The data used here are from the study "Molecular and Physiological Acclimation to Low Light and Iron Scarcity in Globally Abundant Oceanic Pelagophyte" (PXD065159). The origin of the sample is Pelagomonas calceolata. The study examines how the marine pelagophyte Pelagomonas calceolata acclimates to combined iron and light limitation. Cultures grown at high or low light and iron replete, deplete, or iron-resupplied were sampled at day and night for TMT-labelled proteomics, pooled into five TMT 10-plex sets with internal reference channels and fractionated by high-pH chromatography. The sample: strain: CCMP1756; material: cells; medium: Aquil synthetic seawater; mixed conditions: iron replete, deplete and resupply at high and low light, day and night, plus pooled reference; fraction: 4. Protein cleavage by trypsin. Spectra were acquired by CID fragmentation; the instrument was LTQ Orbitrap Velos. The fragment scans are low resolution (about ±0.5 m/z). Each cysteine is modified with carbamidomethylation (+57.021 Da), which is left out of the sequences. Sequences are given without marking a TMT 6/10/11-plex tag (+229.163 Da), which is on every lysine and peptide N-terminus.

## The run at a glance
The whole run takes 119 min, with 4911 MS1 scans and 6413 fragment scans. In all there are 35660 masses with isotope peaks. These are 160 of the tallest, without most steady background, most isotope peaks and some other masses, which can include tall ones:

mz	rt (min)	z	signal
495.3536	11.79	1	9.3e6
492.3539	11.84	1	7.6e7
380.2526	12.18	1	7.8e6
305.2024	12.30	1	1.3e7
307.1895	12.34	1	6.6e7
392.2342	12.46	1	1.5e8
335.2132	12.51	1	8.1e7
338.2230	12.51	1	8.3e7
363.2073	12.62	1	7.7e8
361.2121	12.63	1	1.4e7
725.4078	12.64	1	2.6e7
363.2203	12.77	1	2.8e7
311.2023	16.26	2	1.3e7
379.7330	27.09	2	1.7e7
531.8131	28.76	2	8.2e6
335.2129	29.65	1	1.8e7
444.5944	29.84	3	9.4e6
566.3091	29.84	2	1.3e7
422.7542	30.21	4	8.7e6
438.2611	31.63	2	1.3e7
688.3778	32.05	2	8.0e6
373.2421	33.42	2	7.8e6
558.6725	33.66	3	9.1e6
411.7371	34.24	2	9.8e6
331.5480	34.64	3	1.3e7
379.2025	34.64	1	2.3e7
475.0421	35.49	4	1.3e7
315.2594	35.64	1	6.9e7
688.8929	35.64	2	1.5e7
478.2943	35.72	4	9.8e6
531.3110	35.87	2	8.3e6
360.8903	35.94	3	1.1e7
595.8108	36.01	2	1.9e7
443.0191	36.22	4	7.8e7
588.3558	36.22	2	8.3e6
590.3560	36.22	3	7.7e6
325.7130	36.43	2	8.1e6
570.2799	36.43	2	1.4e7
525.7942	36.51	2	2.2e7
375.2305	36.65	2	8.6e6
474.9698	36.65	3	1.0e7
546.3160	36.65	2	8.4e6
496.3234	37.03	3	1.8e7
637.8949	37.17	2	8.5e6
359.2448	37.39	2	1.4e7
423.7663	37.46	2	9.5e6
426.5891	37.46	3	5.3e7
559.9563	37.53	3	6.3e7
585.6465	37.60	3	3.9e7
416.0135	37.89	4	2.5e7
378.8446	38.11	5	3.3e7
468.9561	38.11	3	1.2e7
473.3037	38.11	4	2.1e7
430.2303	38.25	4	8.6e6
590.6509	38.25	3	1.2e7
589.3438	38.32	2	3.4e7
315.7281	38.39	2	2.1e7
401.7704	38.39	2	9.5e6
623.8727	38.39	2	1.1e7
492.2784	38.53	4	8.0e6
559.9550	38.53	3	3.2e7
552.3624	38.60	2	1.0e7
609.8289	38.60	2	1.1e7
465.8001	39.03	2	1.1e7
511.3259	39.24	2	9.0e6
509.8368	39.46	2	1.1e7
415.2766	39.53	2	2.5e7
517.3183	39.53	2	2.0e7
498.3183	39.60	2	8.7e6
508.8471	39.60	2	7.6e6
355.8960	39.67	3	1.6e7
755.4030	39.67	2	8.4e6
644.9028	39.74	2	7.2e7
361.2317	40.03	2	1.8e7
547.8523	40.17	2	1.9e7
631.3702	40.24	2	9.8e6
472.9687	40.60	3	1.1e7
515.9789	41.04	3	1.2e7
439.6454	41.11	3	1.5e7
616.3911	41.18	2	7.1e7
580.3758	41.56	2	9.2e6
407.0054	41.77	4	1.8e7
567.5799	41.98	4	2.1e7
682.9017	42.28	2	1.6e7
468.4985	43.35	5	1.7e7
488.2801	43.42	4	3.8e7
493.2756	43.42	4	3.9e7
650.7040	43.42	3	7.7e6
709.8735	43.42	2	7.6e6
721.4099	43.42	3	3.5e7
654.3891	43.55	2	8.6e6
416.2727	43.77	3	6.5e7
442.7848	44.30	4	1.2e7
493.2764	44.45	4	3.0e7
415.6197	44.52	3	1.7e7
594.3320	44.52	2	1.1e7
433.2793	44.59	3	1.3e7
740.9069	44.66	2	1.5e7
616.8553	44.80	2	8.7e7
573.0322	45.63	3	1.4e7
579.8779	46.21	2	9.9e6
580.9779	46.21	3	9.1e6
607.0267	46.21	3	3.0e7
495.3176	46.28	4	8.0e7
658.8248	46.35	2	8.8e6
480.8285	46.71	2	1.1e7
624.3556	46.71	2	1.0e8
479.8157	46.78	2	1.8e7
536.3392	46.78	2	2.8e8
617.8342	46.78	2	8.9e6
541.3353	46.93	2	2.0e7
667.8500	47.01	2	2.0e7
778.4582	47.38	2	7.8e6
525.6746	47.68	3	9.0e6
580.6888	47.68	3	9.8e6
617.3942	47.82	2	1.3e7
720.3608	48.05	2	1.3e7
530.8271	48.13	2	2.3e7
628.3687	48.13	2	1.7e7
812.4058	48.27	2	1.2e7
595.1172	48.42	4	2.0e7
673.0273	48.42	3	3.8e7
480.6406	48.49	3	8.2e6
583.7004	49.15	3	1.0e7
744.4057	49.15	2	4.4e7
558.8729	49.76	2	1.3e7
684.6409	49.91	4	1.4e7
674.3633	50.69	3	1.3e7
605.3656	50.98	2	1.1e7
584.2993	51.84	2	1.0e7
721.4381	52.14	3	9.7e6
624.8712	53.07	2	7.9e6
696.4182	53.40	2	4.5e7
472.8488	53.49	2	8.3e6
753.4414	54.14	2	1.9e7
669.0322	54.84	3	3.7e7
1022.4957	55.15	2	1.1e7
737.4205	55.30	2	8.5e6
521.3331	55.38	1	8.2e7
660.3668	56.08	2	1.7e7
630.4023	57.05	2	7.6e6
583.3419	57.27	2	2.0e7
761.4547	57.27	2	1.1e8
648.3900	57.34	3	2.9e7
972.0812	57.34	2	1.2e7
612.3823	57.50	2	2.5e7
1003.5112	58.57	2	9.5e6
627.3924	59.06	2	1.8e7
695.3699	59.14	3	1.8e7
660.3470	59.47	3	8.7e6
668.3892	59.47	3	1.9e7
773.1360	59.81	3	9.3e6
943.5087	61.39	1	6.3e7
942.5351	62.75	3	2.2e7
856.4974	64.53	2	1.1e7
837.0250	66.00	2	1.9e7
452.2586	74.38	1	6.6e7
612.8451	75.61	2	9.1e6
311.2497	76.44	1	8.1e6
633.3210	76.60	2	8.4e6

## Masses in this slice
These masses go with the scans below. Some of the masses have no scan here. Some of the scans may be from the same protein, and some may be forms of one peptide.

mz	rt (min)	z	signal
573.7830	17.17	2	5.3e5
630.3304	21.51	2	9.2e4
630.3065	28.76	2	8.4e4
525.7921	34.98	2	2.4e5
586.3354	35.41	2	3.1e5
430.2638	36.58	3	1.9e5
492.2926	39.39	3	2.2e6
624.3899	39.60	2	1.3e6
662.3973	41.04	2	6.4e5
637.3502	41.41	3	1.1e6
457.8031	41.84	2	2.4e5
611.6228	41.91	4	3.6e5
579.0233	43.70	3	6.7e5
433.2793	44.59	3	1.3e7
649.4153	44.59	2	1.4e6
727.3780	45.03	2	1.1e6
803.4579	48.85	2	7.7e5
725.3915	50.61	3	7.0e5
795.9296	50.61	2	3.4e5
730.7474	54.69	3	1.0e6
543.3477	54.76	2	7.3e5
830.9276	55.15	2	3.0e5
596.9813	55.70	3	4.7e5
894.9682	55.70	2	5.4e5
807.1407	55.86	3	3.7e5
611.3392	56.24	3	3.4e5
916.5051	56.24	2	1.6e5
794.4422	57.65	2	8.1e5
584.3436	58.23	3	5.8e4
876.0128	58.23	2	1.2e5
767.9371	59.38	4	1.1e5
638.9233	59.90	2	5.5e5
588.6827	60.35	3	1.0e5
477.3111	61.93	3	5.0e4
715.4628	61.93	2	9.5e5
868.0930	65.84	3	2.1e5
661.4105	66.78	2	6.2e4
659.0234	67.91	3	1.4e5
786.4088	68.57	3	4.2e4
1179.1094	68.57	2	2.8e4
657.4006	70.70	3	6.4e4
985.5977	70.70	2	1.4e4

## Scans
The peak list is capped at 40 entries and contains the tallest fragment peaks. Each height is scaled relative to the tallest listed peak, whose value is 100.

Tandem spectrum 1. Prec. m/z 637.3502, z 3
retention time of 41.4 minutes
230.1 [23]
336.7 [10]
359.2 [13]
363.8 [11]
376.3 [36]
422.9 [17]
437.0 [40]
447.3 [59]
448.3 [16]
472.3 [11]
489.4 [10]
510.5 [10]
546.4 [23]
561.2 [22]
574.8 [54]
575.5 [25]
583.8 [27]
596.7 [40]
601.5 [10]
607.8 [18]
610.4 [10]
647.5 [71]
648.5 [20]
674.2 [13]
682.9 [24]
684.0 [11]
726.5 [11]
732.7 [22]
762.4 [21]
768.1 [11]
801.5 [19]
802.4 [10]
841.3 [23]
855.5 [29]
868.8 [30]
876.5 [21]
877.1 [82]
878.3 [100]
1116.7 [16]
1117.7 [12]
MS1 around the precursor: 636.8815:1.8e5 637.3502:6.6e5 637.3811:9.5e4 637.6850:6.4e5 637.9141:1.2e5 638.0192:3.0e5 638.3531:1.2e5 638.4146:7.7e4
Candidate: ATNRAEFEDTVAK [almost certain, 99%]
Source protein: Uncharacterized protein (PCAL00307_LOCUS22040, A0A7S4EDX3)
Peaks accounted for:
336.7 b4++
359.2 y1-NH3
376.3 y1
437.0 b6++
447.3 y2
448.3 y2 13C
510.5 b7++
546.4 y3
574.8 b8++
647.5 y4
648.5 y4 13C
682.9 b10++
726.5 b5-NH3
732.7 b11++
762.4 y5
768.1 b12++

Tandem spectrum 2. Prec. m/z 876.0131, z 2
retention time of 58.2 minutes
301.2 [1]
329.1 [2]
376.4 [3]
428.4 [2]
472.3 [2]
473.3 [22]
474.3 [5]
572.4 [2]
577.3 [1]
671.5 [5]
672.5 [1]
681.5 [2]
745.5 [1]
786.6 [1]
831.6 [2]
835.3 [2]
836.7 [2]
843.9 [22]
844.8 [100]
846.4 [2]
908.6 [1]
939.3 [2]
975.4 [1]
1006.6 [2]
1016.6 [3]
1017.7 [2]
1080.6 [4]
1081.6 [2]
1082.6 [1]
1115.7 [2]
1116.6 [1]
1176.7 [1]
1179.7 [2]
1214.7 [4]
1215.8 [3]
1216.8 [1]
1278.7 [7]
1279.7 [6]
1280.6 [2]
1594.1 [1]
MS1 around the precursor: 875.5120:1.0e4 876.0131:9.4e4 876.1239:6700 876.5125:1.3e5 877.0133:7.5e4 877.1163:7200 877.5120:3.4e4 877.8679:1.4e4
Candidate: VVM(ox)GLYGDVVPK [almost certain, 99%]
Source protein: Peptidyl-prolyl cis-trans isomerase (PCAL00307_LOCUS9652, A0A7S4E7D2)
Peaks accounted for:
376.4 y1
428.4 b2
473.3 y2
474.3 y2 13C
572.4 y3
671.5 y4
672.5 y4 13C
745.5 b5
908.6 b6
1006.6 y7
1080.6 b8
1081.6 b8 13C
1179.7 b9
1278.7 b10
1279.7 b10 13C

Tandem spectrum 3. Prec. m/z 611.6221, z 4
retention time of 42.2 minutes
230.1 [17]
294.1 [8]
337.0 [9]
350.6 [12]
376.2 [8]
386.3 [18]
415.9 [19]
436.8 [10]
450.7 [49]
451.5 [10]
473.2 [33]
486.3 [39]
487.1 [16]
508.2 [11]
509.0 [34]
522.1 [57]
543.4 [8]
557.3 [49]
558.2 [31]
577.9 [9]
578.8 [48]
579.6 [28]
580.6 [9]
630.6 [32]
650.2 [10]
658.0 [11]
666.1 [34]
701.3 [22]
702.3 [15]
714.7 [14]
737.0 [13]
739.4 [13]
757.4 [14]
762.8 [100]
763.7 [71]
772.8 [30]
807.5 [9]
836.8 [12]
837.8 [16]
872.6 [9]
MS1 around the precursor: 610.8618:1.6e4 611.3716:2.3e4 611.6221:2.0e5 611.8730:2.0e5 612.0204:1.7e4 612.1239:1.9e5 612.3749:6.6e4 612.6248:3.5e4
Candidate: KLAEAAAAGGEGEKPK [almost certain, 99%]
Source protein: Nop domain-containing protein (PECAL_2P25550, A0A8J2SD30)
Peaks accounted for:
376.2 y1
386.3 b3++
415.9 y3++
450.7 b4++
473.2 y2
486.3 b5++
509.0 y5++
522.1 b6++
557.3 b7++
630.6 y8++
650.2 b10++
666.1 y9++
701.3 y10++
714.7 b11++
737.0 y11++
772.8 y12++
807.5 b13++
836.8 y13++
872.6 y14++ or a4

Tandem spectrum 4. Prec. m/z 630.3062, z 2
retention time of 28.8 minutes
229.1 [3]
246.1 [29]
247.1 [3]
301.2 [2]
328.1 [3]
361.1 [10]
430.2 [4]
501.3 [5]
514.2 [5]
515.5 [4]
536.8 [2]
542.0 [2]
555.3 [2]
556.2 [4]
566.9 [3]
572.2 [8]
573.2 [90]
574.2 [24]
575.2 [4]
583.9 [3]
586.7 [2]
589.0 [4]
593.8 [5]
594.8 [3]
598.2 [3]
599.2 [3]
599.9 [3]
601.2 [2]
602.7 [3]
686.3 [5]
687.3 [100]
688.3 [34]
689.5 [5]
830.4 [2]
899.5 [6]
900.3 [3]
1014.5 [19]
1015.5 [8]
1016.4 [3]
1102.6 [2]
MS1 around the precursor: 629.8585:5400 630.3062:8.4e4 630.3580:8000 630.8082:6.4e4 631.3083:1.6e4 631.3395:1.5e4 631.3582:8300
Candidate: AEAADPDDAR [almost certain, 99%]
Source protein: Beta-hexosaminidase bacterial type N-terminal domain-containing protein (PCAL00307_LOCUS12126, A0A7S4E820)
Peaks accounted for:
229.1 y2-NH3
246.1 y2
301.2 b1
361.1 y3
430.2 b2
501.3 b3
556.2 y5-NH3
572.2 b4
573.2 y5
574.2 y5 13C
687.3 b5
830.4 y8
899.5 b7
900.3 b7 13C
1014.5 b8
1015.5 b8 13C

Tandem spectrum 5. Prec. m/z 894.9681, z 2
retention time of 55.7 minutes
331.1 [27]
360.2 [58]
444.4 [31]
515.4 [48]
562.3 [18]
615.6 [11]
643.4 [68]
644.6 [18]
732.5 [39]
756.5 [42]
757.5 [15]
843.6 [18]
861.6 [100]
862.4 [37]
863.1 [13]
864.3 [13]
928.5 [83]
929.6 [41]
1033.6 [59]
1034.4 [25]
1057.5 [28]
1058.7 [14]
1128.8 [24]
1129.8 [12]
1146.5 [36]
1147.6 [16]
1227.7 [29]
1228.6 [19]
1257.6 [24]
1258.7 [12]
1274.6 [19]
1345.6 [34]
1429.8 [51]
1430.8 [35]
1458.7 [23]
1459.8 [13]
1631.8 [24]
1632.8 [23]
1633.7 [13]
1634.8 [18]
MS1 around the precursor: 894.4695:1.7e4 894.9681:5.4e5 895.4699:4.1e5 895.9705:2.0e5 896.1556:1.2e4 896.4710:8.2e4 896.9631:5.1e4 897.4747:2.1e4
Candidate: TLAQLGDEAVSDANR [almost certain, 99%]
Source protein: 4-hydroxy-3-methylbut-2-en-1-yl diphosphate synthase (PCAL00307_LOCUS10219, A0A7S3ZV25)
Peaks accounted for:
331.1 b1
360.2 y3
444.4 b2
515.4 b3
562.3 y5
643.4 b4
644.6 b4 13C
732.5 y7
756.5 b5
757.5 b5 13C
861.6 y8
928.5 b7
929.6 b7 13C
1033.6 y10
1034.4 y10 13C
1057.5 b8
1058.7 b8 13C
1128.8 b9
1129.8 b9 13C
1146.5 y11
1147.6 y11 13C
1227.7 b10
1228.6 b10 13C
1257.6 y12-NH3
1258.7 y12-NH3 13C
1274.6 y12
1345.6 y13
1429.8 b12
1430.8 b12 13C
1458.7 y14
1459.8 y14 13C

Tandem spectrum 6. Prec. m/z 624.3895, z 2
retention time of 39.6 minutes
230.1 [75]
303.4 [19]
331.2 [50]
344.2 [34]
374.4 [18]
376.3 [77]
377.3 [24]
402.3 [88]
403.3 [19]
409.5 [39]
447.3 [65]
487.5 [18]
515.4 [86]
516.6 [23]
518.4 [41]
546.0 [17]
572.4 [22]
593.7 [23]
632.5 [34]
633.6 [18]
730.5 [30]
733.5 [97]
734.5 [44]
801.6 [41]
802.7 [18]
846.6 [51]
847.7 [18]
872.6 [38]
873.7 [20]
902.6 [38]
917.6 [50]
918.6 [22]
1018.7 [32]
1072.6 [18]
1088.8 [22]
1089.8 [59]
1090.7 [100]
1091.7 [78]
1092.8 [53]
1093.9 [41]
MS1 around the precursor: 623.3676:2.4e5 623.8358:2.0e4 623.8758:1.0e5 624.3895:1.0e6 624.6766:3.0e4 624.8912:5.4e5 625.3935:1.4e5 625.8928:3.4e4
Candidate: TALTNAAK [almost certain, 99%]
Source protein: Uncharacterized protein (PCAL00307_LOCUS13720, A0A7S4E9G6)
Peaks accounted for:
303.4 a1
331.2 b1
374.4 a2
376.3 y1
377.3 y1 13C
402.3 b2
403.3 b2 13C
447.3 y2
487.5 a3
515.4 b3
516.6 b3 13C
518.4 y3
632.5 y4
633.6 y4 13C
730.5 b5
733.5 y5
734.5 y5 13C
801.6 b6
802.7 b6 13C
846.6 y6
847.7 y6 13C
872.6 b7
873.7 b7 13C
917.6 y7
918.6 y7 13C

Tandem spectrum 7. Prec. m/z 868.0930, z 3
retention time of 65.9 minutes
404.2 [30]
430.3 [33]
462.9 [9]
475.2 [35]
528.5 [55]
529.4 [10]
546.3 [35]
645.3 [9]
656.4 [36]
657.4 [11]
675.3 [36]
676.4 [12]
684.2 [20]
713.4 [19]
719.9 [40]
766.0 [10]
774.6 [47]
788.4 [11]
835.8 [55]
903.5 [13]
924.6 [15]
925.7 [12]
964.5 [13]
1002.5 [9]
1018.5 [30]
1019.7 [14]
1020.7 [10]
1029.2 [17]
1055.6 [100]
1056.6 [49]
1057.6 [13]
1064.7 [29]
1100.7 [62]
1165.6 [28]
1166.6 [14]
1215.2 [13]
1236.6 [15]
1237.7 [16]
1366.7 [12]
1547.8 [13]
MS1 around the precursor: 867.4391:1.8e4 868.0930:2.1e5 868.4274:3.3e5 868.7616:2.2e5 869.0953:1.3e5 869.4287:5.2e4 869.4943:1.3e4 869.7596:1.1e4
Candidate: SLPEGPNMPDVAFDDLEAAQTR [almost certain, 99%]
Source protein: CUE domain-containing protein (PECAL_4P05910, A0A8J2SV59)
Peaks accounted for:
404.2 y3
430.3 b2
462.9 b7++
475.2 y4
528.5 b8++
546.3 y5
656.4 b4
657.4 b4 13C
675.3 y6
676.4 y6 13C
684.2 b11++
713.4 b5
774.6 y14++
788.4 y7
903.5 y8
924.6 b7
964.5 b16++
1018.5 y9
1019.7 y9 13C
1029.2 b17++
1055.6 b8
1056.6 b8 13C
1064.7 b18++
1165.6 y10
1166.6 y10 13C
1236.6 y11
1366.7 b11
1547.8 y14

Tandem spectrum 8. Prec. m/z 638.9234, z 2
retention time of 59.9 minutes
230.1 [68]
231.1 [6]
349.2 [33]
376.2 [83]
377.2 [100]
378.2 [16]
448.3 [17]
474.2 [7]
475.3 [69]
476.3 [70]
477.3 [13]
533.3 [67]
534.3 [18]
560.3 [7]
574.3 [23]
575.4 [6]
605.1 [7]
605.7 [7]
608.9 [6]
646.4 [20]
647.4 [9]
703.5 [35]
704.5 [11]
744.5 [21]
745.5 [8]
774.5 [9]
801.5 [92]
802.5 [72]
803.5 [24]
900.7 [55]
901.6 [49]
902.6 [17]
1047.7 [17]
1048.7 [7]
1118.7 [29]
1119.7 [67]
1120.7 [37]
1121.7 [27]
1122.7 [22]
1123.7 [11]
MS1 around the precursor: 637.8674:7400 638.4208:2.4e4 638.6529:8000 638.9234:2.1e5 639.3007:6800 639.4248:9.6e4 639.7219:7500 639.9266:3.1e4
Candidate: FVGLGVVK [almost certain, 99%]
Source protein: Bola-like protein (PECAL_3P02590, A0A8J2SN00)
Peaks accounted for:
349.2 a1
376.2 y1
377.2 b1
378.2 b1 13C
448.3 a2
475.3 y2
476.3 b2
477.3 b2 13C
533.3 b3
534.3 b3 13C
574.3 y3
575.4 y3 13C
646.4 b4
647.4 b4 13C
703.5 b5
704.5 b5 13C
744.5 y5
745.5 y5 13C
774.5 a6
801.5 y6
900.7 y7

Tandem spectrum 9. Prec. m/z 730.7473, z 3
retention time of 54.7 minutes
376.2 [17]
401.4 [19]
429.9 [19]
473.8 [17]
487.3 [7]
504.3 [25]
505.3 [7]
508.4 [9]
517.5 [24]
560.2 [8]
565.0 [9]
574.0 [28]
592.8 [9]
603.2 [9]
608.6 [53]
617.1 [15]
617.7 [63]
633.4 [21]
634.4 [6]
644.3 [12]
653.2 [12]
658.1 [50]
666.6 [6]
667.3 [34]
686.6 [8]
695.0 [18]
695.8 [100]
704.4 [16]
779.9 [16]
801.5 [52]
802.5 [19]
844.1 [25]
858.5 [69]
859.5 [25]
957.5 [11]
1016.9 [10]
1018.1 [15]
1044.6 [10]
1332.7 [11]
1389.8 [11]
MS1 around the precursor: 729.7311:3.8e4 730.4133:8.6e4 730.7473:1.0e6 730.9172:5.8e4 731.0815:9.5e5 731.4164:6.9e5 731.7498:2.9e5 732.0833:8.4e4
Candidate: RGFNIESLSVGPAEQK [almost certain, 99%]
Source protein: Acetolactate synthase small subunit (PCAL00307_LOCUS11633, A0A7S4E852)
Peaks accounted for:
376.2 y1
401.4 y5++
429.9 y6++
473.8 b6++
487.3 y2-NH3
504.3 y2
505.3 y2 13C
517.5 b7++
565.0 b8-H2O++
574.0 b8++
608.6 b9-H2O++
617.7 b9++
633.4 y3
634.4 y3 13C
658.1 b10-H2O++
667.3 b10++
695.8 b11++
704.4 y4 or b4
779.9 b13++
801.5 y5
802.5 y5 13C
844.1 b14++
858.5 y6
859.5 y6 13C
957.5 y7
1044.6 y8
1332.7 b10
1389.8 b11

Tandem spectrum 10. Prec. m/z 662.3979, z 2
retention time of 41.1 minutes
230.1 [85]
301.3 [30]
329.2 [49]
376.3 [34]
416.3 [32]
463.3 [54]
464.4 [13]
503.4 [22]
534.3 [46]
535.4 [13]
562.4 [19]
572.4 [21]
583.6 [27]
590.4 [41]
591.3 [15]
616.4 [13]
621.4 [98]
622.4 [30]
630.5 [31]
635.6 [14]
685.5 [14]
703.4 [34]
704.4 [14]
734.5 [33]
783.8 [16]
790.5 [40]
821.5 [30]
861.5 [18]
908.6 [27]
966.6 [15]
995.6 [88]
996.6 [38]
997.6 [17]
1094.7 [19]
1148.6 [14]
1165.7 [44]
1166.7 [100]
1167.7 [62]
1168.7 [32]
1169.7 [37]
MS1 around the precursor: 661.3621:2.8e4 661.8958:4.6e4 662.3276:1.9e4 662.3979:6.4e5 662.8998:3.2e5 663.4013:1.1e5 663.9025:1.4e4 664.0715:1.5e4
Candidate: VSSSLSASK [almost certain, 99%]
Source protein: Beta-hexosaminidase bacterial type N-terminal domain-containing protein (PCAL00307_LOCUS12126, A0A7S4E820)
Peaks accounted for:
301.3 a1
329.2 b1
376.3 y1
416.3 b2
463.3 y2
464.4 y2 13C
503.4 b3
534.3 y3
535.4 y3 13C
562.4 a4
572.4 b4-H2O
590.4 b4
591.3 b4 13C
621.4 y4
622.4 y4 13C
685.5 b5-H2O
703.4 b5
704.4 b5 13C
734.5 y5
790.5 b6
821.5 y6
861.5 b7
908.6 y7
995.6 y8
996.6 y8 13C

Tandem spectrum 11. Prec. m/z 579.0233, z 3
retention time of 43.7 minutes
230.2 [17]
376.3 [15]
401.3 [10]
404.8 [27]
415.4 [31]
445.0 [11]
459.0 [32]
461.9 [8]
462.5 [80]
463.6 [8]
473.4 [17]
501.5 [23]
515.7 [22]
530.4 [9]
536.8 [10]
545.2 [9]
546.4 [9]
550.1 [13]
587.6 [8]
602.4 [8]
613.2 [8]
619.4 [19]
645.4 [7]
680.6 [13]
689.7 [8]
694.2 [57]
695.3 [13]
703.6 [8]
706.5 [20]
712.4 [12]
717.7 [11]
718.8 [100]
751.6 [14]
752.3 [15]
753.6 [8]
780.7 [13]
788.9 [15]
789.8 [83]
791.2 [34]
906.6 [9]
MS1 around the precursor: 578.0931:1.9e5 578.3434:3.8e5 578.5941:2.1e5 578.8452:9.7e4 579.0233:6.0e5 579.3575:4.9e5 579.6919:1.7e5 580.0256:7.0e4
Candidate: KLESLSGGEK [almost certain, 99%]
Source protein: ABC transporter domain-containing protein (PCAL00307_LOCUS9963, A0A7S3ZUJ4)
Peaks accounted for:
376.3 y1
415.4 b3++
445.0 y7-H2O++
459.0 b4++
515.7 b5++
550.1 b6-H2O++
587.6 b1 or b7++
602.4 y4-NH3
619.4 y4
680.6 b9++
706.5 y5
906.6 y7

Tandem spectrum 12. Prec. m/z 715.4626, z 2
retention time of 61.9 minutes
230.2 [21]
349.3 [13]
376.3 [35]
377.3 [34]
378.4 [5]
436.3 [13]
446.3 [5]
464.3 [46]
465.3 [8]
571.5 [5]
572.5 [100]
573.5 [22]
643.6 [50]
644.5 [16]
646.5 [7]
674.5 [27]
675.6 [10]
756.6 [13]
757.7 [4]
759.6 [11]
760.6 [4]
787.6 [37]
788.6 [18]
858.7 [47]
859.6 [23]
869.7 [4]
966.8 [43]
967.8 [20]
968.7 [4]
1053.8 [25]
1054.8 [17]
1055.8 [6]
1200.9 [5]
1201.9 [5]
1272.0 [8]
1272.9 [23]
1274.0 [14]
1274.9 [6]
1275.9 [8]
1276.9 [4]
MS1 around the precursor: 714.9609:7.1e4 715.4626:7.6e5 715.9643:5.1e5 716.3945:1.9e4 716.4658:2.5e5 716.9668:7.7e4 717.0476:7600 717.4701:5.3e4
Candidate: FSPLLAPVK [almost certain, 99%]
Source protein: Aminoacyl-transfer RNA synthetases class-II family profile domain-containing protein (PECAL_2P19730, A0A8J2X061)
Peaks accounted for:
349.3 a1
376.3 y1
436.3 a2
446.3 b2-H2O
464.3 b2
465.3 b2 13C
572.5 y3
573.5 y3 13C
643.6 y4
644.5 y4 13C
646.5 a4
674.5 b4
675.6 b4 13C
756.6 y5
757.7 y5 13C
759.6 a5
787.6 b5
788.6 b5 13C
858.7 b6
859.6 b6 13C
869.7 y6
966.8 y7
967.8 y7 13C
1053.8 y8
1054.8 b8
1055.8 b8 13C

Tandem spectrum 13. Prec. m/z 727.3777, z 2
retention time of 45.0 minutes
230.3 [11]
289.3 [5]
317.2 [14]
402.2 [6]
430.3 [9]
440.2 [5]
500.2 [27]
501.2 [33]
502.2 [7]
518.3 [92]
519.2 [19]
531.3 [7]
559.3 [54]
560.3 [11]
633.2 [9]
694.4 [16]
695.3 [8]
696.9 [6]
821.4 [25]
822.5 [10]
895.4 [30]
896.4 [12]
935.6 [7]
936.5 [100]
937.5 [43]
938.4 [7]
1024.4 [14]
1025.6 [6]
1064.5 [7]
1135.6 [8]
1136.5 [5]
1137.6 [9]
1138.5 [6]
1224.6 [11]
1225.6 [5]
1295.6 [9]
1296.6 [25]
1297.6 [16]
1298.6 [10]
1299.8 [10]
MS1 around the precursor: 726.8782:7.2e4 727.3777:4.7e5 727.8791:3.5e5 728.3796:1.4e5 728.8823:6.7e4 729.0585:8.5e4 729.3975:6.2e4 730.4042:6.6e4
Candidate: SLEYVDQASGR [almost certain, 99%]
Source protein: Aminoacyl-transfer RNA synthetases class-II family profile domain-containing protein (PECAL_2P19730, A0A8J2X061)
Peaks accounted for:
289.3 a1
317.2 b1
402.2 a2
430.3 b2
500.2 y5-H2O
501.2 y5-NH3
502.2 y5-NH3 13C
518.3 y5
519.2 y5 13C
531.3 a3
559.3 b3
560.3 b3 13C
633.2 y6
694.4 a4
821.4 b5
822.5 b5 13C
895.4 y8
896.4 y8 13C
936.5 b6
937.5 b6 13C
1024.4 y9
1025.6 y9 13C
1064.5 b7
1135.6 b8
1136.5 b8 13C
1137.6 y10
1138.5 y10 13C

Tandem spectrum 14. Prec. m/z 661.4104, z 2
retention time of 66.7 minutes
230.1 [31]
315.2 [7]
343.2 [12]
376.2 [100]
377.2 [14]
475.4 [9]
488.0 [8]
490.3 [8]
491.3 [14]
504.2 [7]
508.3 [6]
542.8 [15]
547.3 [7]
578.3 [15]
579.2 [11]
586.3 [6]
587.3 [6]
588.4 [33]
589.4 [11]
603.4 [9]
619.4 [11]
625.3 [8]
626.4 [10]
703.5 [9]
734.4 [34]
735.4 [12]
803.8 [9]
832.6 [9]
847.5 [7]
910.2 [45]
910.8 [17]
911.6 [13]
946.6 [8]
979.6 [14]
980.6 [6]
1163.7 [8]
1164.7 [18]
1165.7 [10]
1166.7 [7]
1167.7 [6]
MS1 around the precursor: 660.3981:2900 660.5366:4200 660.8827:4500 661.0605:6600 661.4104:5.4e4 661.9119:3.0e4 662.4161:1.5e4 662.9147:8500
Candidate: LFEDLVK [almost certain, 99%]
Source protein: Nucleotide-diphospho-sugar transferase domain-containing protein (PECAL_1P22430, A0A8J2S7E6)
Peaks accounted for:
315.2 a1
343.2 b1
376.2 y1
377.2 y1 13C
475.4 y2
490.3 b2
588.4 y3
589.4 y3 13C
619.4 b3
703.5 y4
734.4 b4
735.4 b4 13C
832.6 y5
847.5 b5
946.6 b6
979.6 y6
980.6 y6 13C

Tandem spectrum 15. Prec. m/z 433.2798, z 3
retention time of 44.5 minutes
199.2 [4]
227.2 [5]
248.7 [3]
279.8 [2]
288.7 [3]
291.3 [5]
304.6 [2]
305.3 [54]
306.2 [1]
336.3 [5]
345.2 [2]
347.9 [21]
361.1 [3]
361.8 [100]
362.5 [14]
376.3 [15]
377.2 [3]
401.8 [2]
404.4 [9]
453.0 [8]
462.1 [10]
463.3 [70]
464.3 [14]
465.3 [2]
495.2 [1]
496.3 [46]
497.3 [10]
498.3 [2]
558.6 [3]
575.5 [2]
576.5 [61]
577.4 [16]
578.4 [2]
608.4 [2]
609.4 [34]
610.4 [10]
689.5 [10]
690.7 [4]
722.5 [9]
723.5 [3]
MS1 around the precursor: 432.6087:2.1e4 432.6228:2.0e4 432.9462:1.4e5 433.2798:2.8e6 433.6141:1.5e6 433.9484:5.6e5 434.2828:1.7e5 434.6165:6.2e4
Candidate: EHILLSK [almost certain, 99%]
Source protein: Elongation factor Tu, chloroplastic (PCAL00307_LOCUS3160, A0A7S3ZMN2)
Peaks accounted for:
248.7 b2++
288.7 y3++
305.3 b3++
336.3 y4-H2O++
345.2 y4++
361.8 b4++
376.3 y1
377.2 y1 13C
453.0 b6-H2O++
462.1 b6++
463.3 y2
464.3 y2 13C
496.3 b2
497.3 b2 13C
576.5 y3
577.4 y3 13C
609.4 b3
610.4 b3 13C
689.5 y4
690.7 y4 13C
722.5 b4
723.5 b4 13C

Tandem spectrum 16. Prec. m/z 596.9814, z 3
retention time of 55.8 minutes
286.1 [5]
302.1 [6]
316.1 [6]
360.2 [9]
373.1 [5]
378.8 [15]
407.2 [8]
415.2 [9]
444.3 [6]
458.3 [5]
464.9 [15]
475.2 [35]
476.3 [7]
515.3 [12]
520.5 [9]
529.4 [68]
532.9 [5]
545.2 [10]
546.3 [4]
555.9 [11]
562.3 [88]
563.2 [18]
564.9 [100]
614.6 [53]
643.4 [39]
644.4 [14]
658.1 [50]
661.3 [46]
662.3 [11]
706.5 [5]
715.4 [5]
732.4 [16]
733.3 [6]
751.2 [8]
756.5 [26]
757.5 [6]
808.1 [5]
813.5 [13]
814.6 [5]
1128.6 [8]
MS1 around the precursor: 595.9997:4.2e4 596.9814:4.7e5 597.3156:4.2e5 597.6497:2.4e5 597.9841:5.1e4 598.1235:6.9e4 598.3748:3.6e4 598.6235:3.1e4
The same neutral mass as scan 5, in a different charge state and at about the same time. Recurring here: that scan's b2, b3, b4, b5, b9, y3, y5 and y7.
Candidate: TLAQLGDEAVSDANR [almost certain, 99%]
Source protein: 4-hydroxy-3-methylbut-2-en-1-yl diphosphate synthase (PCAL00307_LOCUS10219, A0A7S3ZV25)
Peaks accounted for:
360.2 y3
378.8 b5++
407.2 b6++
444.3 b2
458.3 y4-NH3
464.9 b7++
475.2 y4
476.3 y4 13C
515.3 b3
520.5 b8-H2O++
529.4 b8++
545.2 y5-NH3
546.3 y5-NH3 13C
555.9 b9-H2O++
562.3 y5
563.2 y5 13C
564.9 b9++
614.6 b10++
643.4 b4
644.4 b4 13C
658.1 b11++
661.3 y6
662.3 y6 13C
706.5 b12-H2O++
732.4 y7
733.3 y7 13C
751.2 b13++
756.5 b5
757.5 b5 13C
808.1 b14++
813.5 b6
814.6 b6 13C
1128.6 b9

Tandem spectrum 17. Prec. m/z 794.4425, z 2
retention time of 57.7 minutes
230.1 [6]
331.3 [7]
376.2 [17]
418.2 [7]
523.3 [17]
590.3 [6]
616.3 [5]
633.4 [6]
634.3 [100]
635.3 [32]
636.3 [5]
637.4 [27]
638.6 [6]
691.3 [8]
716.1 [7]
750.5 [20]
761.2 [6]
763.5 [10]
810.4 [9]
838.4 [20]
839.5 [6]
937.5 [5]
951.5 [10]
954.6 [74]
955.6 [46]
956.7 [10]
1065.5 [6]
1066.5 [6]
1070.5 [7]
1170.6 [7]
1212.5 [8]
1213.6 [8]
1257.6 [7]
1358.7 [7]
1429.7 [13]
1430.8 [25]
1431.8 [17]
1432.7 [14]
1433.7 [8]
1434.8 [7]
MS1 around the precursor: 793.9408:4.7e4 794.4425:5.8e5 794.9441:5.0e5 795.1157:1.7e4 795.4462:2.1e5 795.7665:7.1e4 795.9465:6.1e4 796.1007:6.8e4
Candidate: TSTDGFINFK [almost certain, 99%]
Source protein: HMG box domain-containing protein (PECAL_5P25930, A0A8J2SVE9)
Peaks accounted for:
331.3 b1
376.2 y1
418.2 b2
523.3 y2
616.3 b4-H2O
634.3 b4
635.3 b4 13C
637.4 y3
638.6 y3 13C
691.3 b5
750.5 y4
810.4 a6
838.4 b6
839.5 b6 13C
937.5 y6-NH3
951.5 b7
954.6 y6
955.6 y6 13C
1065.5 b8
1170.6 y8
1212.5 b9
1257.6 y9

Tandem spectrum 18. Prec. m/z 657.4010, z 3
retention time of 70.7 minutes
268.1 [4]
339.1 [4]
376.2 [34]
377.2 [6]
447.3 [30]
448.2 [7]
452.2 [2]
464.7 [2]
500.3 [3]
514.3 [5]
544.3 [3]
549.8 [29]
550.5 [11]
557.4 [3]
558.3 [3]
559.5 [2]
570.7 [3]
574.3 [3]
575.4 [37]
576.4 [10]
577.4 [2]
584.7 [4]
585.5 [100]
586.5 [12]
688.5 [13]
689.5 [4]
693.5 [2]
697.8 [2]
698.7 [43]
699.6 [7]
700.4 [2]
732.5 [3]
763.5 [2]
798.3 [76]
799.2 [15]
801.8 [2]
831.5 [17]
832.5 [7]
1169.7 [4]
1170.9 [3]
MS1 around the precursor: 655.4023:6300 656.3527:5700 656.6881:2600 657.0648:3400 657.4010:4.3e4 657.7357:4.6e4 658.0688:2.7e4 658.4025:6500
Candidate: SNIVGMPVAALLQAK [almost certain, 99%]
Source protein: Methenyltetrahydrofolate cyclohydrolase (PECAL_6P15020, A0A8J2SYL7)
Peaks accounted for:
376.2 y1
377.2 y1 13C
447.3 y2
448.2 y2 13C
464.7 b7++
514.3 b8++
544.3 b3
549.8 b9++
557.4 y3-H2O
558.3 y3-NH3
575.4 y3
576.4 y3 13C
585.5 b10++
688.5 y4
698.7 b12++
798.3 b14++
831.5 b6
832.5 b6 13C
1169.7 b10
1170.9 b10 13C

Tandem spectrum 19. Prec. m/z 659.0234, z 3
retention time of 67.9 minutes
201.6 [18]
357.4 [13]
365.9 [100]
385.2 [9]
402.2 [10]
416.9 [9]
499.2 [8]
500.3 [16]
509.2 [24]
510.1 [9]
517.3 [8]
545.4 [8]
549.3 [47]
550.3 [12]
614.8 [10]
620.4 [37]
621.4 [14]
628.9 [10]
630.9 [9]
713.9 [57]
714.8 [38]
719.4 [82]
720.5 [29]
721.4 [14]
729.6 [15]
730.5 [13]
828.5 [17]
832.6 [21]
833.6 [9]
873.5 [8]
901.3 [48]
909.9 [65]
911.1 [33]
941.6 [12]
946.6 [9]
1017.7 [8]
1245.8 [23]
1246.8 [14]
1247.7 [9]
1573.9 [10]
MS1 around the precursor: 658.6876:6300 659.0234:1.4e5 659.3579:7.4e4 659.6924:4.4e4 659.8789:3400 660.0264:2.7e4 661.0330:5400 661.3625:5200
Candidate: GFDAVINALDNVDARR [almost certain, 99%]
Source protein: SUMO-activating enzyme subunit (PCAL00307_LOCUS20934, A0A7S4EDH9)
Peaks accounted for:
201.6 y3++
365.9 y6++
402.2 y3
416.9 b6++
500.3 y4-NH3 or b8-H2O++
509.2 b8++
517.3 y4
549.3 b3
550.3 b3 13C
620.4 b4
621.4 b4 13C
628.9 y11++
713.9 y13++
719.4 b5
720.5 b5 13C
730.5 y6
828.5 y7-NH3
832.6 b6
833.6 b6 13C
901.3 b15++
946.6 b7
1017.7 b8
1245.8 b10
1246.8 b10 13C
1573.9 b13

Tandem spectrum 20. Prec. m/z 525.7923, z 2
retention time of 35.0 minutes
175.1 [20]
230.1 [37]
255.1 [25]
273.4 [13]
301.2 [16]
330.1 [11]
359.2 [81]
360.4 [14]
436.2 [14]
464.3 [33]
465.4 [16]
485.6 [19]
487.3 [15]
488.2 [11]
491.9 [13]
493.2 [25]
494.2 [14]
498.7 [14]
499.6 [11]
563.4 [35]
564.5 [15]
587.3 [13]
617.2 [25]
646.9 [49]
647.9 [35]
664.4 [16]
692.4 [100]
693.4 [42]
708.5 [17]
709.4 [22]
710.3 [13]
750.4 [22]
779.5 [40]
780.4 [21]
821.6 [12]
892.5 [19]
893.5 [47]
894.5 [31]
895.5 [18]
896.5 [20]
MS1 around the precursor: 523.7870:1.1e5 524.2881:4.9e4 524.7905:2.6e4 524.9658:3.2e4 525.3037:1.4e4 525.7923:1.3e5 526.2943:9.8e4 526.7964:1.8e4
Candidate: AYVESPR [almost certain, 99%]
Source protein: Bola-like protein (PECAL_3P02590, A0A8J2SN00)
Peaks accounted for:
175.1 y1
255.1 y2-NH3
301.2 b1
359.2 y3
360.4 y3 13C
464.3 b2
488.2 y4
563.4 b3
564.5 b3 13C
587.3 y5
664.4 a4
692.4 b4
693.4 b4 13C
750.4 y6
779.5 b5
780.4 b5 13C

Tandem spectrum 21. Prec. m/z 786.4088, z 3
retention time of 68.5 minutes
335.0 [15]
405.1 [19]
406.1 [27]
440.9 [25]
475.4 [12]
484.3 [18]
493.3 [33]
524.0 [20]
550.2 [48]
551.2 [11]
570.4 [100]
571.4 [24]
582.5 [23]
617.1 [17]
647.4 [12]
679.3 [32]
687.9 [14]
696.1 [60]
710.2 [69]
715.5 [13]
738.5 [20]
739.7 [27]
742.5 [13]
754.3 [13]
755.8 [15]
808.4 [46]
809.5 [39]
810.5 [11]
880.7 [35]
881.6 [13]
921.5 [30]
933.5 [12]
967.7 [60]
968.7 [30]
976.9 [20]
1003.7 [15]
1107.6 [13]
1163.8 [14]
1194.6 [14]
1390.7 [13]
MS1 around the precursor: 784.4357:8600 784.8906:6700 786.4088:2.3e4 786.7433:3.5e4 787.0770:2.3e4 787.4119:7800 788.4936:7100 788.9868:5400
Candidate: VGAIPAAASPVSWLEEGSACR [almost certain, 99%]
Source protein: Beta-hexosaminidase bacterial type N-terminal domain-containing protein (PCAL00307_LOCUS12126, A0A7S4E820)
Peaks accounted for:
406.1 y3
440.9 b8++
484.3 b9++
493.3 y4
524.0 b10-H2O++
550.2 y5
551.2 y5 13C
570.4 b4
571.4 b4 13C
582.5 b11++
617.1 b12-H2O++
647.4 y11++
679.3 y6
696.1 y12++
710.2 b13-H2O++
738.5 b6
739.7 y13++
808.4 y7
880.7 b8
881.6 b8 13C
921.5 y8
933.5 b17++
967.7 b9
968.7 b9 13C
976.9 b18++
1107.6 y9
1163.8 b11
1194.6 y10
1390.7 y12

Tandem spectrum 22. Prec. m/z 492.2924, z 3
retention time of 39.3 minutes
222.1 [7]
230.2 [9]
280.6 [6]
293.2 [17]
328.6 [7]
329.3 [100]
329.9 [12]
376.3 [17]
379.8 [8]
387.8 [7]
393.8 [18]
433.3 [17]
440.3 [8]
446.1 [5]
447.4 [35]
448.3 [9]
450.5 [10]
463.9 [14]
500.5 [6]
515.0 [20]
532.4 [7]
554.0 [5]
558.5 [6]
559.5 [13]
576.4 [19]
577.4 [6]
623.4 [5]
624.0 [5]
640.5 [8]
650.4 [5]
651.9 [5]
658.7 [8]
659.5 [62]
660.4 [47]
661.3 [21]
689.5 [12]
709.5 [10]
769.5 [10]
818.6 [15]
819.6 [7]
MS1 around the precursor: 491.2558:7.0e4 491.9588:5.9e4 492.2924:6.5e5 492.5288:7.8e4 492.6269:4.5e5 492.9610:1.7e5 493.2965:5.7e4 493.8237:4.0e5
Candidate: GRVDELEAK [almost certain, 99%]
Source protein: Uncharacterized protein (PCAL00307_LOCUS10448, A0A7S3ZV58)
Peaks accounted for:
222.1 b2++
329.3 b4++
376.3 y1
393.8 b5++
447.4 y2
448.3 y2 13C
450.5 b6++
515.0 b7++
558.5 y3-H2O
576.4 y3
577.4 y3 13C
689.5 y4
769.5 b5-NH3
818.6 y5
819.6 y5 13C

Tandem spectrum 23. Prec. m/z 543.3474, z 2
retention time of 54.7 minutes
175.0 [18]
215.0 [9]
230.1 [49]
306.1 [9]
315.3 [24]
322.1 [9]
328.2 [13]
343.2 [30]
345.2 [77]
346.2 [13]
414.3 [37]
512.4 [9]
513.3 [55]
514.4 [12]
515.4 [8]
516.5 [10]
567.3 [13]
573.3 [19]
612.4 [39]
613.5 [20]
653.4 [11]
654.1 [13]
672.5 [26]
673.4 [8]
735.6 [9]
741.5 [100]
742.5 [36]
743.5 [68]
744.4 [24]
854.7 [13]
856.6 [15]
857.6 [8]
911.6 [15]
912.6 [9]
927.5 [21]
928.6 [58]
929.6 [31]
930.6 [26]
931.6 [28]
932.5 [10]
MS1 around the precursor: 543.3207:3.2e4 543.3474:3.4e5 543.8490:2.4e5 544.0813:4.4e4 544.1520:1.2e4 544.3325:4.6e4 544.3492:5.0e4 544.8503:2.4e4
Candidate: LAVVELGR [almost certain, 99%]
Source protein: SseB protein N-terminal domain-containing protein (PECAL_2P20260, A0A8J2WHR8)
Peaks accounted for:
175.0 y1
215.0 y2-NH3
315.3 a1
328.2 y3-NH3
343.2 b1
345.2 y3
414.3 b2
513.3 b3
514.4 b3 13C
573.3 y5
612.4 b4
613.5 b4 13C
672.5 y6
673.4 y6 13C
741.5 b5
742.5 b5 13C
743.5 y7
744.4 y7 13C
854.7 b6
911.6 b7
912.6 b7 13C

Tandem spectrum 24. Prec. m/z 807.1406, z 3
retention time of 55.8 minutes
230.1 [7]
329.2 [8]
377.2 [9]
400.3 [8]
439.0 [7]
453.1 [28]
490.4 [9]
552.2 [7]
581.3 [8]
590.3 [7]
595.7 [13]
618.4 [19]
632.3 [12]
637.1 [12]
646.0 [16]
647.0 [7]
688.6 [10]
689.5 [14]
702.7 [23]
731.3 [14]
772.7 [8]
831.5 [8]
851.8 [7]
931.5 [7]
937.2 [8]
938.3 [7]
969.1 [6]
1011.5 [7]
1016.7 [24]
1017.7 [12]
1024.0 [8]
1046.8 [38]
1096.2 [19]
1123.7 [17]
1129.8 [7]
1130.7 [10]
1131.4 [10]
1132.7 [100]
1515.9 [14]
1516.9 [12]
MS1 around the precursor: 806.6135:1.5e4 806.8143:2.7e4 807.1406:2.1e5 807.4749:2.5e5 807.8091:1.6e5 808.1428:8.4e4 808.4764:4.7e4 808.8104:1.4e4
Candidate: VAFKPTSTIGQLQNTVTR [almost certain, 99%]
Source protein: Chorismate synthase (PECAL_4P23620, A0A8J2SL65)
Peaks accounted for:
329.2 b1
400.3 b2
453.1 b4++
552.2 b6++
590.3 y5
595.7 b7++
637.1 b8-H2O++
646.0 b8++
702.7 b9++
731.3 b10++
831.5 y7
851.8 b12++
937.2 y15++
1016.7 y9
1017.7 y9 13C
1129.8 y10
1515.9 y14
1516.9 y14 13C

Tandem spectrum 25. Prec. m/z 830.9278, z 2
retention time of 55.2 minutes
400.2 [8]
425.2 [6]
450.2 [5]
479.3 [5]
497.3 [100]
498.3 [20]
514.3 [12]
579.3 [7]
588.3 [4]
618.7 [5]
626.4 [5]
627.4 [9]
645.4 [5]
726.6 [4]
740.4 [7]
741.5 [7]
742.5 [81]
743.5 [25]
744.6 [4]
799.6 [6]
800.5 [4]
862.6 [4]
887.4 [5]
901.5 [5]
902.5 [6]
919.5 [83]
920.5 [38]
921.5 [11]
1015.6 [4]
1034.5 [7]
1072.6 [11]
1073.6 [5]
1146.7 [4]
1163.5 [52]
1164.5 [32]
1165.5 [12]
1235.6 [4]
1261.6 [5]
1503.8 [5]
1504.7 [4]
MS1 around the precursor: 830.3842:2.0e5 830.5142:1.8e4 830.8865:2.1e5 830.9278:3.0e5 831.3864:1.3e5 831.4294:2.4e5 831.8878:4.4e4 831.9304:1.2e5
Candidate: GLNLDGPGEEFAGR [almost certain, 99%]
Source protein: AAA+ ATPase domain-containing protein (PCAL00307_LOCUS13512, A0A7S3ZZ29)
Peaks accounted for:
400.2 b2
450.2 y4
497.3 b3-NH3
498.3 b3-NH3 13C
514.3 b3
579.3 y5
627.4 b4
742.5 b5
743.5 b5 13C
799.6 b6
901.5 y9-H2O
902.5 y9-NH3
919.5 y9
920.5 y9 13C
1034.5 y10
1261.6 y12

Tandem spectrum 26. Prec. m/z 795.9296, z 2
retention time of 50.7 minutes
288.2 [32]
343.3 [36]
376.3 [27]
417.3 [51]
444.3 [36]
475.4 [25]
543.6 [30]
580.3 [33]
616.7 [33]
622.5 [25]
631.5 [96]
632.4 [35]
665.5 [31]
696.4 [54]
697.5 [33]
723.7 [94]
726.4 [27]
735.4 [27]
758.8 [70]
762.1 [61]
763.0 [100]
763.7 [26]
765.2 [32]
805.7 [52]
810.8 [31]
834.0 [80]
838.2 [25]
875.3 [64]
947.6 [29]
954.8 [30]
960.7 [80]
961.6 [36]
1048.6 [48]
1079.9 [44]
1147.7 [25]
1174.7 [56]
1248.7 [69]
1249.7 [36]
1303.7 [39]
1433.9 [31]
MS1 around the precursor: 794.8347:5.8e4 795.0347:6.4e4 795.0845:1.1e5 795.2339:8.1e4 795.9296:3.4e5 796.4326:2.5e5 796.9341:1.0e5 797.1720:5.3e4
Candidate: ITVTGGSDVDELR [almost certain, 99%]
Source protein: Uncharacterized protein (PECAL_2P08000, A0A8J2S8R8)
Peaks accounted for:
288.2 y2
343.3 b1
417.3 y3 or y7++
444.3 b2
543.6 b3
631.5 y5
632.4 y5 13C
947.6 y9
960.7 b8
961.6 b8 13C
1048.6 y10
1147.7 y11
1174.7 b10
1248.7 y12
1249.7 y12 13C
1303.7 b11

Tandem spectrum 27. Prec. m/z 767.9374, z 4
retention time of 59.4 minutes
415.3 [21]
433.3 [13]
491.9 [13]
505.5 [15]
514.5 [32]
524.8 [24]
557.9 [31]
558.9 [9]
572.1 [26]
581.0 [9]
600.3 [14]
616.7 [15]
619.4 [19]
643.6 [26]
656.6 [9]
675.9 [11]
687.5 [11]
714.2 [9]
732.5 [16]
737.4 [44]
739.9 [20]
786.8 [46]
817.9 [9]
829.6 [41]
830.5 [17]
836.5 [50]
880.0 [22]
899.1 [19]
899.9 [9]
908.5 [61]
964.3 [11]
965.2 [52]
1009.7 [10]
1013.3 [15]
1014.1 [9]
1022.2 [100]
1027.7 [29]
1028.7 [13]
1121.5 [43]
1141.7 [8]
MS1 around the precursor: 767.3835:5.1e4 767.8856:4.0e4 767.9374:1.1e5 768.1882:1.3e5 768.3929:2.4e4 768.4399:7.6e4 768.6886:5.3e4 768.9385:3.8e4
Candidate: MKDAPDGSLVVVSGINPTPLGEGK [almost certain, 99%]
Source protein: Methenyltetrahydrofolate cyclohydrolase (PECAL_6P15020, A0A8J2SYL7)
Peaks accounted for:
415.3 y2-H2O or y6++
433.3 y2
514.5 y8++
619.4 y4
656.6 y11++
687.5 b9++
732.5 y5
737.4 b10++
786.8 b11++
829.6 y6
830.5 y6 13C
836.5 b12++
899.1 b14-H2O++
908.5 b14++
1009.7 y8-H2O
1027.7 y8
1028.7 y8 13C
1141.7 y9

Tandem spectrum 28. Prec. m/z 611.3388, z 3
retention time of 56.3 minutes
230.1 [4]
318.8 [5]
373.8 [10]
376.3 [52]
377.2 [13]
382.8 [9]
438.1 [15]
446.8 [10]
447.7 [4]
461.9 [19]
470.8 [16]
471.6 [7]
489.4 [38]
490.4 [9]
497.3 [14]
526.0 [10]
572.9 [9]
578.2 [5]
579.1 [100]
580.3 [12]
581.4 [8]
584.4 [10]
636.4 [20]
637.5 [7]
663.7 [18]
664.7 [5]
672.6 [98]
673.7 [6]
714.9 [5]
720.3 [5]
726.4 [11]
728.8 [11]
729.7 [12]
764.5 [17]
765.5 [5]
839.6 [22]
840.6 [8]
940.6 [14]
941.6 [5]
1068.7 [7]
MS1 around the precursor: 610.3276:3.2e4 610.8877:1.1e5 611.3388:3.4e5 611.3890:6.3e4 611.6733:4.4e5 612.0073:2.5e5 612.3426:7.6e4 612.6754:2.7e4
Candidate: FYGELTQQM(ox)IK [almost certain, 99%]
Source protein: Phosphoribulokinase (PECAL_6P13310, A0A8J2X7C9)
Peaks accounted for:
318.8 y3++
376.3 y1
382.8 y4++
446.8 y5++
461.9 b6-H2O++
470.8 b6++
489.4 y2
490.4 y2 13C
497.3 y6++
526.0 b7-H2O++
636.4 y3
637.5 y3 13C
672.6 b9++
726.4 b4
728.8 b10++ or y10++
764.5 y4
765.5 y4 13C
839.6 b5
840.6 b5 13C
940.6 b6
941.6 b6 13C
1068.7 b7

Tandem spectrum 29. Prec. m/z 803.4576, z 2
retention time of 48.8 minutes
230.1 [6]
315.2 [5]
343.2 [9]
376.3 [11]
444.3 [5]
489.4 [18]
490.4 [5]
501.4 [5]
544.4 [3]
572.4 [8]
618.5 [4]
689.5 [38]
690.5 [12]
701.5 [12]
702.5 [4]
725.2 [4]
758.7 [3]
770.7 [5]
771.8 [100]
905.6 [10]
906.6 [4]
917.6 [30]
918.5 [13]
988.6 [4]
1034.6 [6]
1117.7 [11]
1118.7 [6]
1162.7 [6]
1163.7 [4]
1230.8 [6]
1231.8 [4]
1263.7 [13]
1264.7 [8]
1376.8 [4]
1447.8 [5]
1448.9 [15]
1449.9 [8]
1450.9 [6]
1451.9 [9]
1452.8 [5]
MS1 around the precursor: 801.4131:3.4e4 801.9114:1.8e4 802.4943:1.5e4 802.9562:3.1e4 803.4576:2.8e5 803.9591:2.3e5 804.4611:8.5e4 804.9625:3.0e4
Candidate: LTGAETDAELK [almost certain, 99%]
Source protein: 4-hydroxy-3-methylbut-2-en-1-yl diphosphate synthase (PCAL00307_LOCUS10219, A0A7S3ZV25)
Peaks accounted for:
315.2 a1
343.2 b1
376.3 y1
444.3 b2
489.4 y2
490.4 y2 13C
501.4 b3
544.4 a4
572.4 b4
618.5 y3
689.5 y4
690.5 y4 13C
701.5 b5
702.5 b5 13C
905.6 y6
906.6 y6 13C
917.6 b7
918.5 b7 13C
988.6 b8
1034.6 y7
1117.7 b9
1118.7 b9 13C
1162.7 y9
1163.7 y9 13C
1230.8 b10
1231.8 b10 13C
1263.7 y10
1264.7 y10 13C

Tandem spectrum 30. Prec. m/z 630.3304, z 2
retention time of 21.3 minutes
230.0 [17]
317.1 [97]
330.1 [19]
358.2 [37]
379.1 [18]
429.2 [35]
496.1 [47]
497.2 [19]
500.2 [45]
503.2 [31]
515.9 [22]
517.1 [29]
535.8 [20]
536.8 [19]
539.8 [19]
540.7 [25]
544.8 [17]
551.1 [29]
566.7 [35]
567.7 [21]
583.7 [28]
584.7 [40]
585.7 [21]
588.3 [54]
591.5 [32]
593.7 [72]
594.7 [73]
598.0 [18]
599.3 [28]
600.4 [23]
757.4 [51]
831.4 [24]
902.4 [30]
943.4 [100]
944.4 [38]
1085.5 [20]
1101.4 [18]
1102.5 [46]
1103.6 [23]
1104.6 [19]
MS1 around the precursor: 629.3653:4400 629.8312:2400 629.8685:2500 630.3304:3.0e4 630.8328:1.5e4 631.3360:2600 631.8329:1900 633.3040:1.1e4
Candidate: QAAQEADAAR [almost certain, 99%]
Source protein: MAT1 centre domain-containing protein (PECAL_4P20380, A0A8J2SLQ8)
Peaks accounted for:
317.1 y3
330.1 a1
358.2 b1
429.2 b2
500.2 b3
503.2 y5
757.4 b5
831.4 y8
902.4 y9
943.4 b7
944.4 b7 13C
1085.5 b9

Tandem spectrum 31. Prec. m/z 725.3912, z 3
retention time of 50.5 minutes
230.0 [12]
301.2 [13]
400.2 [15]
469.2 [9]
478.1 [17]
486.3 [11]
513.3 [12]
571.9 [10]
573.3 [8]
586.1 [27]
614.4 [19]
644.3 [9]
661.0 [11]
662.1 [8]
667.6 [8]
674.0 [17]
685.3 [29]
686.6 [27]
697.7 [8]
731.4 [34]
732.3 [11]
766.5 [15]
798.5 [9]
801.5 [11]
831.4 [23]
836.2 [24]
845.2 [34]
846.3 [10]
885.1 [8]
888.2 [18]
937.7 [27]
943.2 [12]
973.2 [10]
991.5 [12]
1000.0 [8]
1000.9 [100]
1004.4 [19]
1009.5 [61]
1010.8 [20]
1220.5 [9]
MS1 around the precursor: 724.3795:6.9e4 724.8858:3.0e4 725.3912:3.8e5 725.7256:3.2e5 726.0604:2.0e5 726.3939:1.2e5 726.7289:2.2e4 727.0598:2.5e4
Candidate: AVLTALRSEGTDSASPVDR [almost certain, 99%]
Source protein: Uncharacterized protein (PECAL_2P08000, A0A8J2S8R8)
Peaks accounted for:
301.2 b1
400.2 b2
469.2 y4-NH3
478.1 b7++
486.3 y4
513.3 b3
573.3 y5
586.1 b9++
614.4 b4 or b10++
644.3 y6
685.3 b5
731.4 y7
732.3 y7 13C
798.5 b6
801.5 b14++
831.4 y16++
836.2 b15-H2O++
845.2 b15++
888.2 y17++
937.7 y18++
943.2 b17++
991.5 b18-H2O++
1000.9 b18++
1004.4 y10
1220.5 y12

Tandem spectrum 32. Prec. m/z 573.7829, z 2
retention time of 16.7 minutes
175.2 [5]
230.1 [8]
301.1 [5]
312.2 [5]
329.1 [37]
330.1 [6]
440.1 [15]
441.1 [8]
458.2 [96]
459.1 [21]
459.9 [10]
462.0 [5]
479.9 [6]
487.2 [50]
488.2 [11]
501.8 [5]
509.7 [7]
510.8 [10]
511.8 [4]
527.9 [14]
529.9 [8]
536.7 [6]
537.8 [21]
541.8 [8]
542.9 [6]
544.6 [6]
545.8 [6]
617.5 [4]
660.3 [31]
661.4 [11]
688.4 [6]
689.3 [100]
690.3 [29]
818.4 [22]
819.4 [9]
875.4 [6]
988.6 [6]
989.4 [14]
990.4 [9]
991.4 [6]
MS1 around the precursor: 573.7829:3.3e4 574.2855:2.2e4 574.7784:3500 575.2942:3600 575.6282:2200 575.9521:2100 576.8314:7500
Candidate: AADSDEGPR [almost certain, 99%]
Source protein: Uncharacterized protein (PCAL00307_LOCUS20405, A0A7S4A612)
Peaks accounted for:
175.2 y1
230.1 y4++
301.1 b1
312.2 y3-NH3
329.1 y3
458.2 y4
459.1 y4 13C
487.2 b3
488.2 b3 13C
660.3 y6
661.4 y6 13C
689.3 b5
690.3 b5 13C
818.4 b6
819.4 b6 13C
875.4 b7

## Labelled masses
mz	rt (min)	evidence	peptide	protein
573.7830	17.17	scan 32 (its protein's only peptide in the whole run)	AADSDEGPR	Uncharacterized protein (A0A7S4A612) (rests on one peptide)
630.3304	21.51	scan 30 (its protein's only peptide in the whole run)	QAAQEADAAR	MAT1 centre domain-containing protein (A0A8J2SLQ8) (rests on one peptide)
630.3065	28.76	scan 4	AEAADPDDAR	Beta-hexosaminidase bacterial type N-terminal domain-containing protein (A0A7S4E820)
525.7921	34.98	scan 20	AYVESPR	Bola-like protein (A0A8J2SN00)
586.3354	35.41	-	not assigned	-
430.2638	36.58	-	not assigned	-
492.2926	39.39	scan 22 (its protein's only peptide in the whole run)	GRVDELEAK	Uncharacterized protein (A0A7S3ZV58) (rests on one peptide)
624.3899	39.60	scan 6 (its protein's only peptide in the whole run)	TALTNAAK	Uncharacterized protein (A0A7S4E9G6) (rests on one peptide)
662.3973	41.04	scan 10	VSSSLSASK	Beta-hexosaminidase bacterial type N-terminal domain-containing protein (A0A7S4E820)
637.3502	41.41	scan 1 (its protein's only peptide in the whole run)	ATNRAEFEDTVAK	Uncharacterized protein (A0A7S4EDX3) (rests on one peptide)
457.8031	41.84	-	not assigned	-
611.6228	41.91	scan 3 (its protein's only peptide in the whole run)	KLAEAAAAGGEGEKPK	Nop domain-containing protein (A0A8J2SD30) (rests on one peptide)
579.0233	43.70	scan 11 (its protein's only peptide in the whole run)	KLESLSGGEK	ABC transporter domain-containing protein (A0A7S3ZUJ4) (rests on one peptide)
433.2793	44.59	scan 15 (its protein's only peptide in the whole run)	EHILLSK	Elongation factor Tu, chloroplastic (A0A7S3ZMN2) (rests on one peptide)
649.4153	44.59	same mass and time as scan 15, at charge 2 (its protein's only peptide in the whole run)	EHILLSK	Elongation factor Tu, chloroplastic (A0A7S3ZMN2) (rests on one peptide)
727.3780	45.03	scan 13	SLEYVDQASGR	Aminoacyl-transfer RNA synthetases class-II family profile domain-containing protein (A0A8J2X061)
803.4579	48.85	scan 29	LTGAETDAELK	4-hydroxy-3-methylbut-2-en-1-yl diphosphate synthase (A0A7S3ZV25)
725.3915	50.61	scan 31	AVLTALRSEGTDSASPVDR	Uncharacterized protein (A0A8J2S8R8)
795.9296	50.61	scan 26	ITVTGGSDVDELR	Uncharacterized protein (A0A8J2S8R8)
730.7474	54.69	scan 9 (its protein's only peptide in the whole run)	RGFNIESLSVGPAEQK	Acetolactate synthase small subunit (A0A7S4E852) (rests on one peptide)
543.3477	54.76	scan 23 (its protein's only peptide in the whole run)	LAVVELGR	SseB protein N-terminal domain-containing protein (A0A8J2WHR8) (rests on one peptide)
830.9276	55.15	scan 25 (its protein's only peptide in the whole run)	GLNLDGPGEEFAGR	AAA+ ATPase domain-containing protein (A0A7S3ZZ29) (rests on one peptide)
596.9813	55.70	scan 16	TLAQLGDEAVSDANR	4-hydroxy-3-methylbut-2-en-1-yl diphosphate synthase (A0A7S3ZV25)
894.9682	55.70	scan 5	TLAQLGDEAVSDANR	4-hydroxy-3-methylbut-2-en-1-yl diphosphate synthase (A0A7S3ZV25)
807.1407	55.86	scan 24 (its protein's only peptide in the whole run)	VAFKPTSTIGQLQNTVTR	Chorismate synthase (A0A8J2SL65) (rests on one peptide)
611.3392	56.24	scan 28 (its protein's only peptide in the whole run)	FYGELTQQM(ox)IK	Phosphoribulokinase (A0A8J2X7C9) (rests on one peptide)
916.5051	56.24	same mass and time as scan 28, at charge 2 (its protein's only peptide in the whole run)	FYGELTQQM(ox)IK	Phosphoribulokinase (A0A8J2X7C9) (rests on one peptide)
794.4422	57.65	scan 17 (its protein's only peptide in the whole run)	TSTDGFINFK	HMG box domain-containing protein (A0A8J2SVE9) (rests on one peptide)
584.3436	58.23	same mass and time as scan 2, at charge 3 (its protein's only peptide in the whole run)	VVM(ox)GLYGDVVPK	Peptidyl-prolyl cis-trans isomerase (A0A7S4E7D2) (rests on one peptide)
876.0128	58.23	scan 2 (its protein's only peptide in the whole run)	VVM(ox)GLYGDVVPK	Peptidyl-prolyl cis-trans isomerase (A0A7S4E7D2) (rests on one peptide)
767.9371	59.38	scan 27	MKDAPDGSLVVVSGINPTPLGEGK	Methenyltetrahydrofolate cyclohydrolase (A0A8J2SYL7)
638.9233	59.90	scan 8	FVGLGVVK	Bola-like protein (A0A8J2SN00)
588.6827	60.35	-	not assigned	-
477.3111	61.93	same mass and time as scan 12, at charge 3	FSPLLAPVK	Aminoacyl-transfer RNA synthetases class-II family profile domain-containing protein (A0A8J2X061)
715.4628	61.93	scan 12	FSPLLAPVK	Aminoacyl-transfer RNA synthetases class-II family profile domain-containing protein (A0A8J2X061)
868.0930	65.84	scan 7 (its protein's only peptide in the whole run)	SLPEGPNMPDVAFDDLEAAQTR	CUE domain-containing protein (A0A8J2SV59) (rests on one peptide)
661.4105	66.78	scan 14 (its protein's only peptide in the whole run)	LFEDLVK	Nucleotide-diphospho-sugar transferase domain-containing protein (A0A8J2S7E6) (rests on one peptide)
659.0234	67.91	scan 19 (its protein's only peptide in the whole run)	GFDAVINALDNVDARR	SUMO-activating enzyme subunit (A0A7S4EDH9) (rests on one peptide)
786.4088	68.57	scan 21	VGAIPAAASPVSWLEEGSACR	Beta-hexosaminidase bacterial type N-terminal domain-containing protein (A0A7S4E820)
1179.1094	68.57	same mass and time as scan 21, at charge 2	VGAIPAAASPVSWLEEGSACR	Beta-hexosaminidase bacterial type N-terminal domain-containing protein (A0A7S4E820)
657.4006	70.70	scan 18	SNIVGMPVAALLQAK	Methenyltetrahydrofolate cyclohydrolase (A0A8J2SYL7)
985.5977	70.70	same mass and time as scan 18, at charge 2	SNIVGMPVAALLQAK	Methenyltetrahydrofolate cyclohydrolase (A0A8J2SYL7)

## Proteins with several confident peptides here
- Scans 4, 10 and 21: 3 peptides of Beta-hexosaminidase bacterial type N-terminal domain-containing protein (PCAL00307_LOCUS12126, A0A7S4E820). These scans cover residues 94-114, 575-583 and 975-984 of its 1061 residues.
- Scans 5, 16 and 29: 2 peptides of 4-hydroxy-3-methylbut-2-en-1-yl diphosphate synthase (PCAL00307_LOCUS10219, A0A7S3ZV25). These scans cover residues 368-382 and 526-536 of its 759 residues.
- Scans 8 and 20: 2 peptides of Bola-like protein (PECAL_3P02590, A0A8J2SN00). These scans cover residues 60-74 of its 103 residues.
- Scans 12 and 13: 2 peptides of Aminoacyl-transfer RNA synthetases class-II family profile domain-containing protein (PECAL_2P19730, A0A8J2X061). These scans cover residues 405-415 and 455-463 of its 558 residues.
- Scans 18 and 27: 2 peptides of Methenyltetrahydrofolate cyclohydrolase (PECAL_6P15020, A0A8J2SYL7). These scans cover residues 205-219 and 420-443 of its 1010 residues.
- Scans 26 and 31: 2 peptides of Uncharacterized protein (PECAL_2P08000, A0A8J2S8R8). These scans cover residues 90-102 and 406-424 of its 699 residues.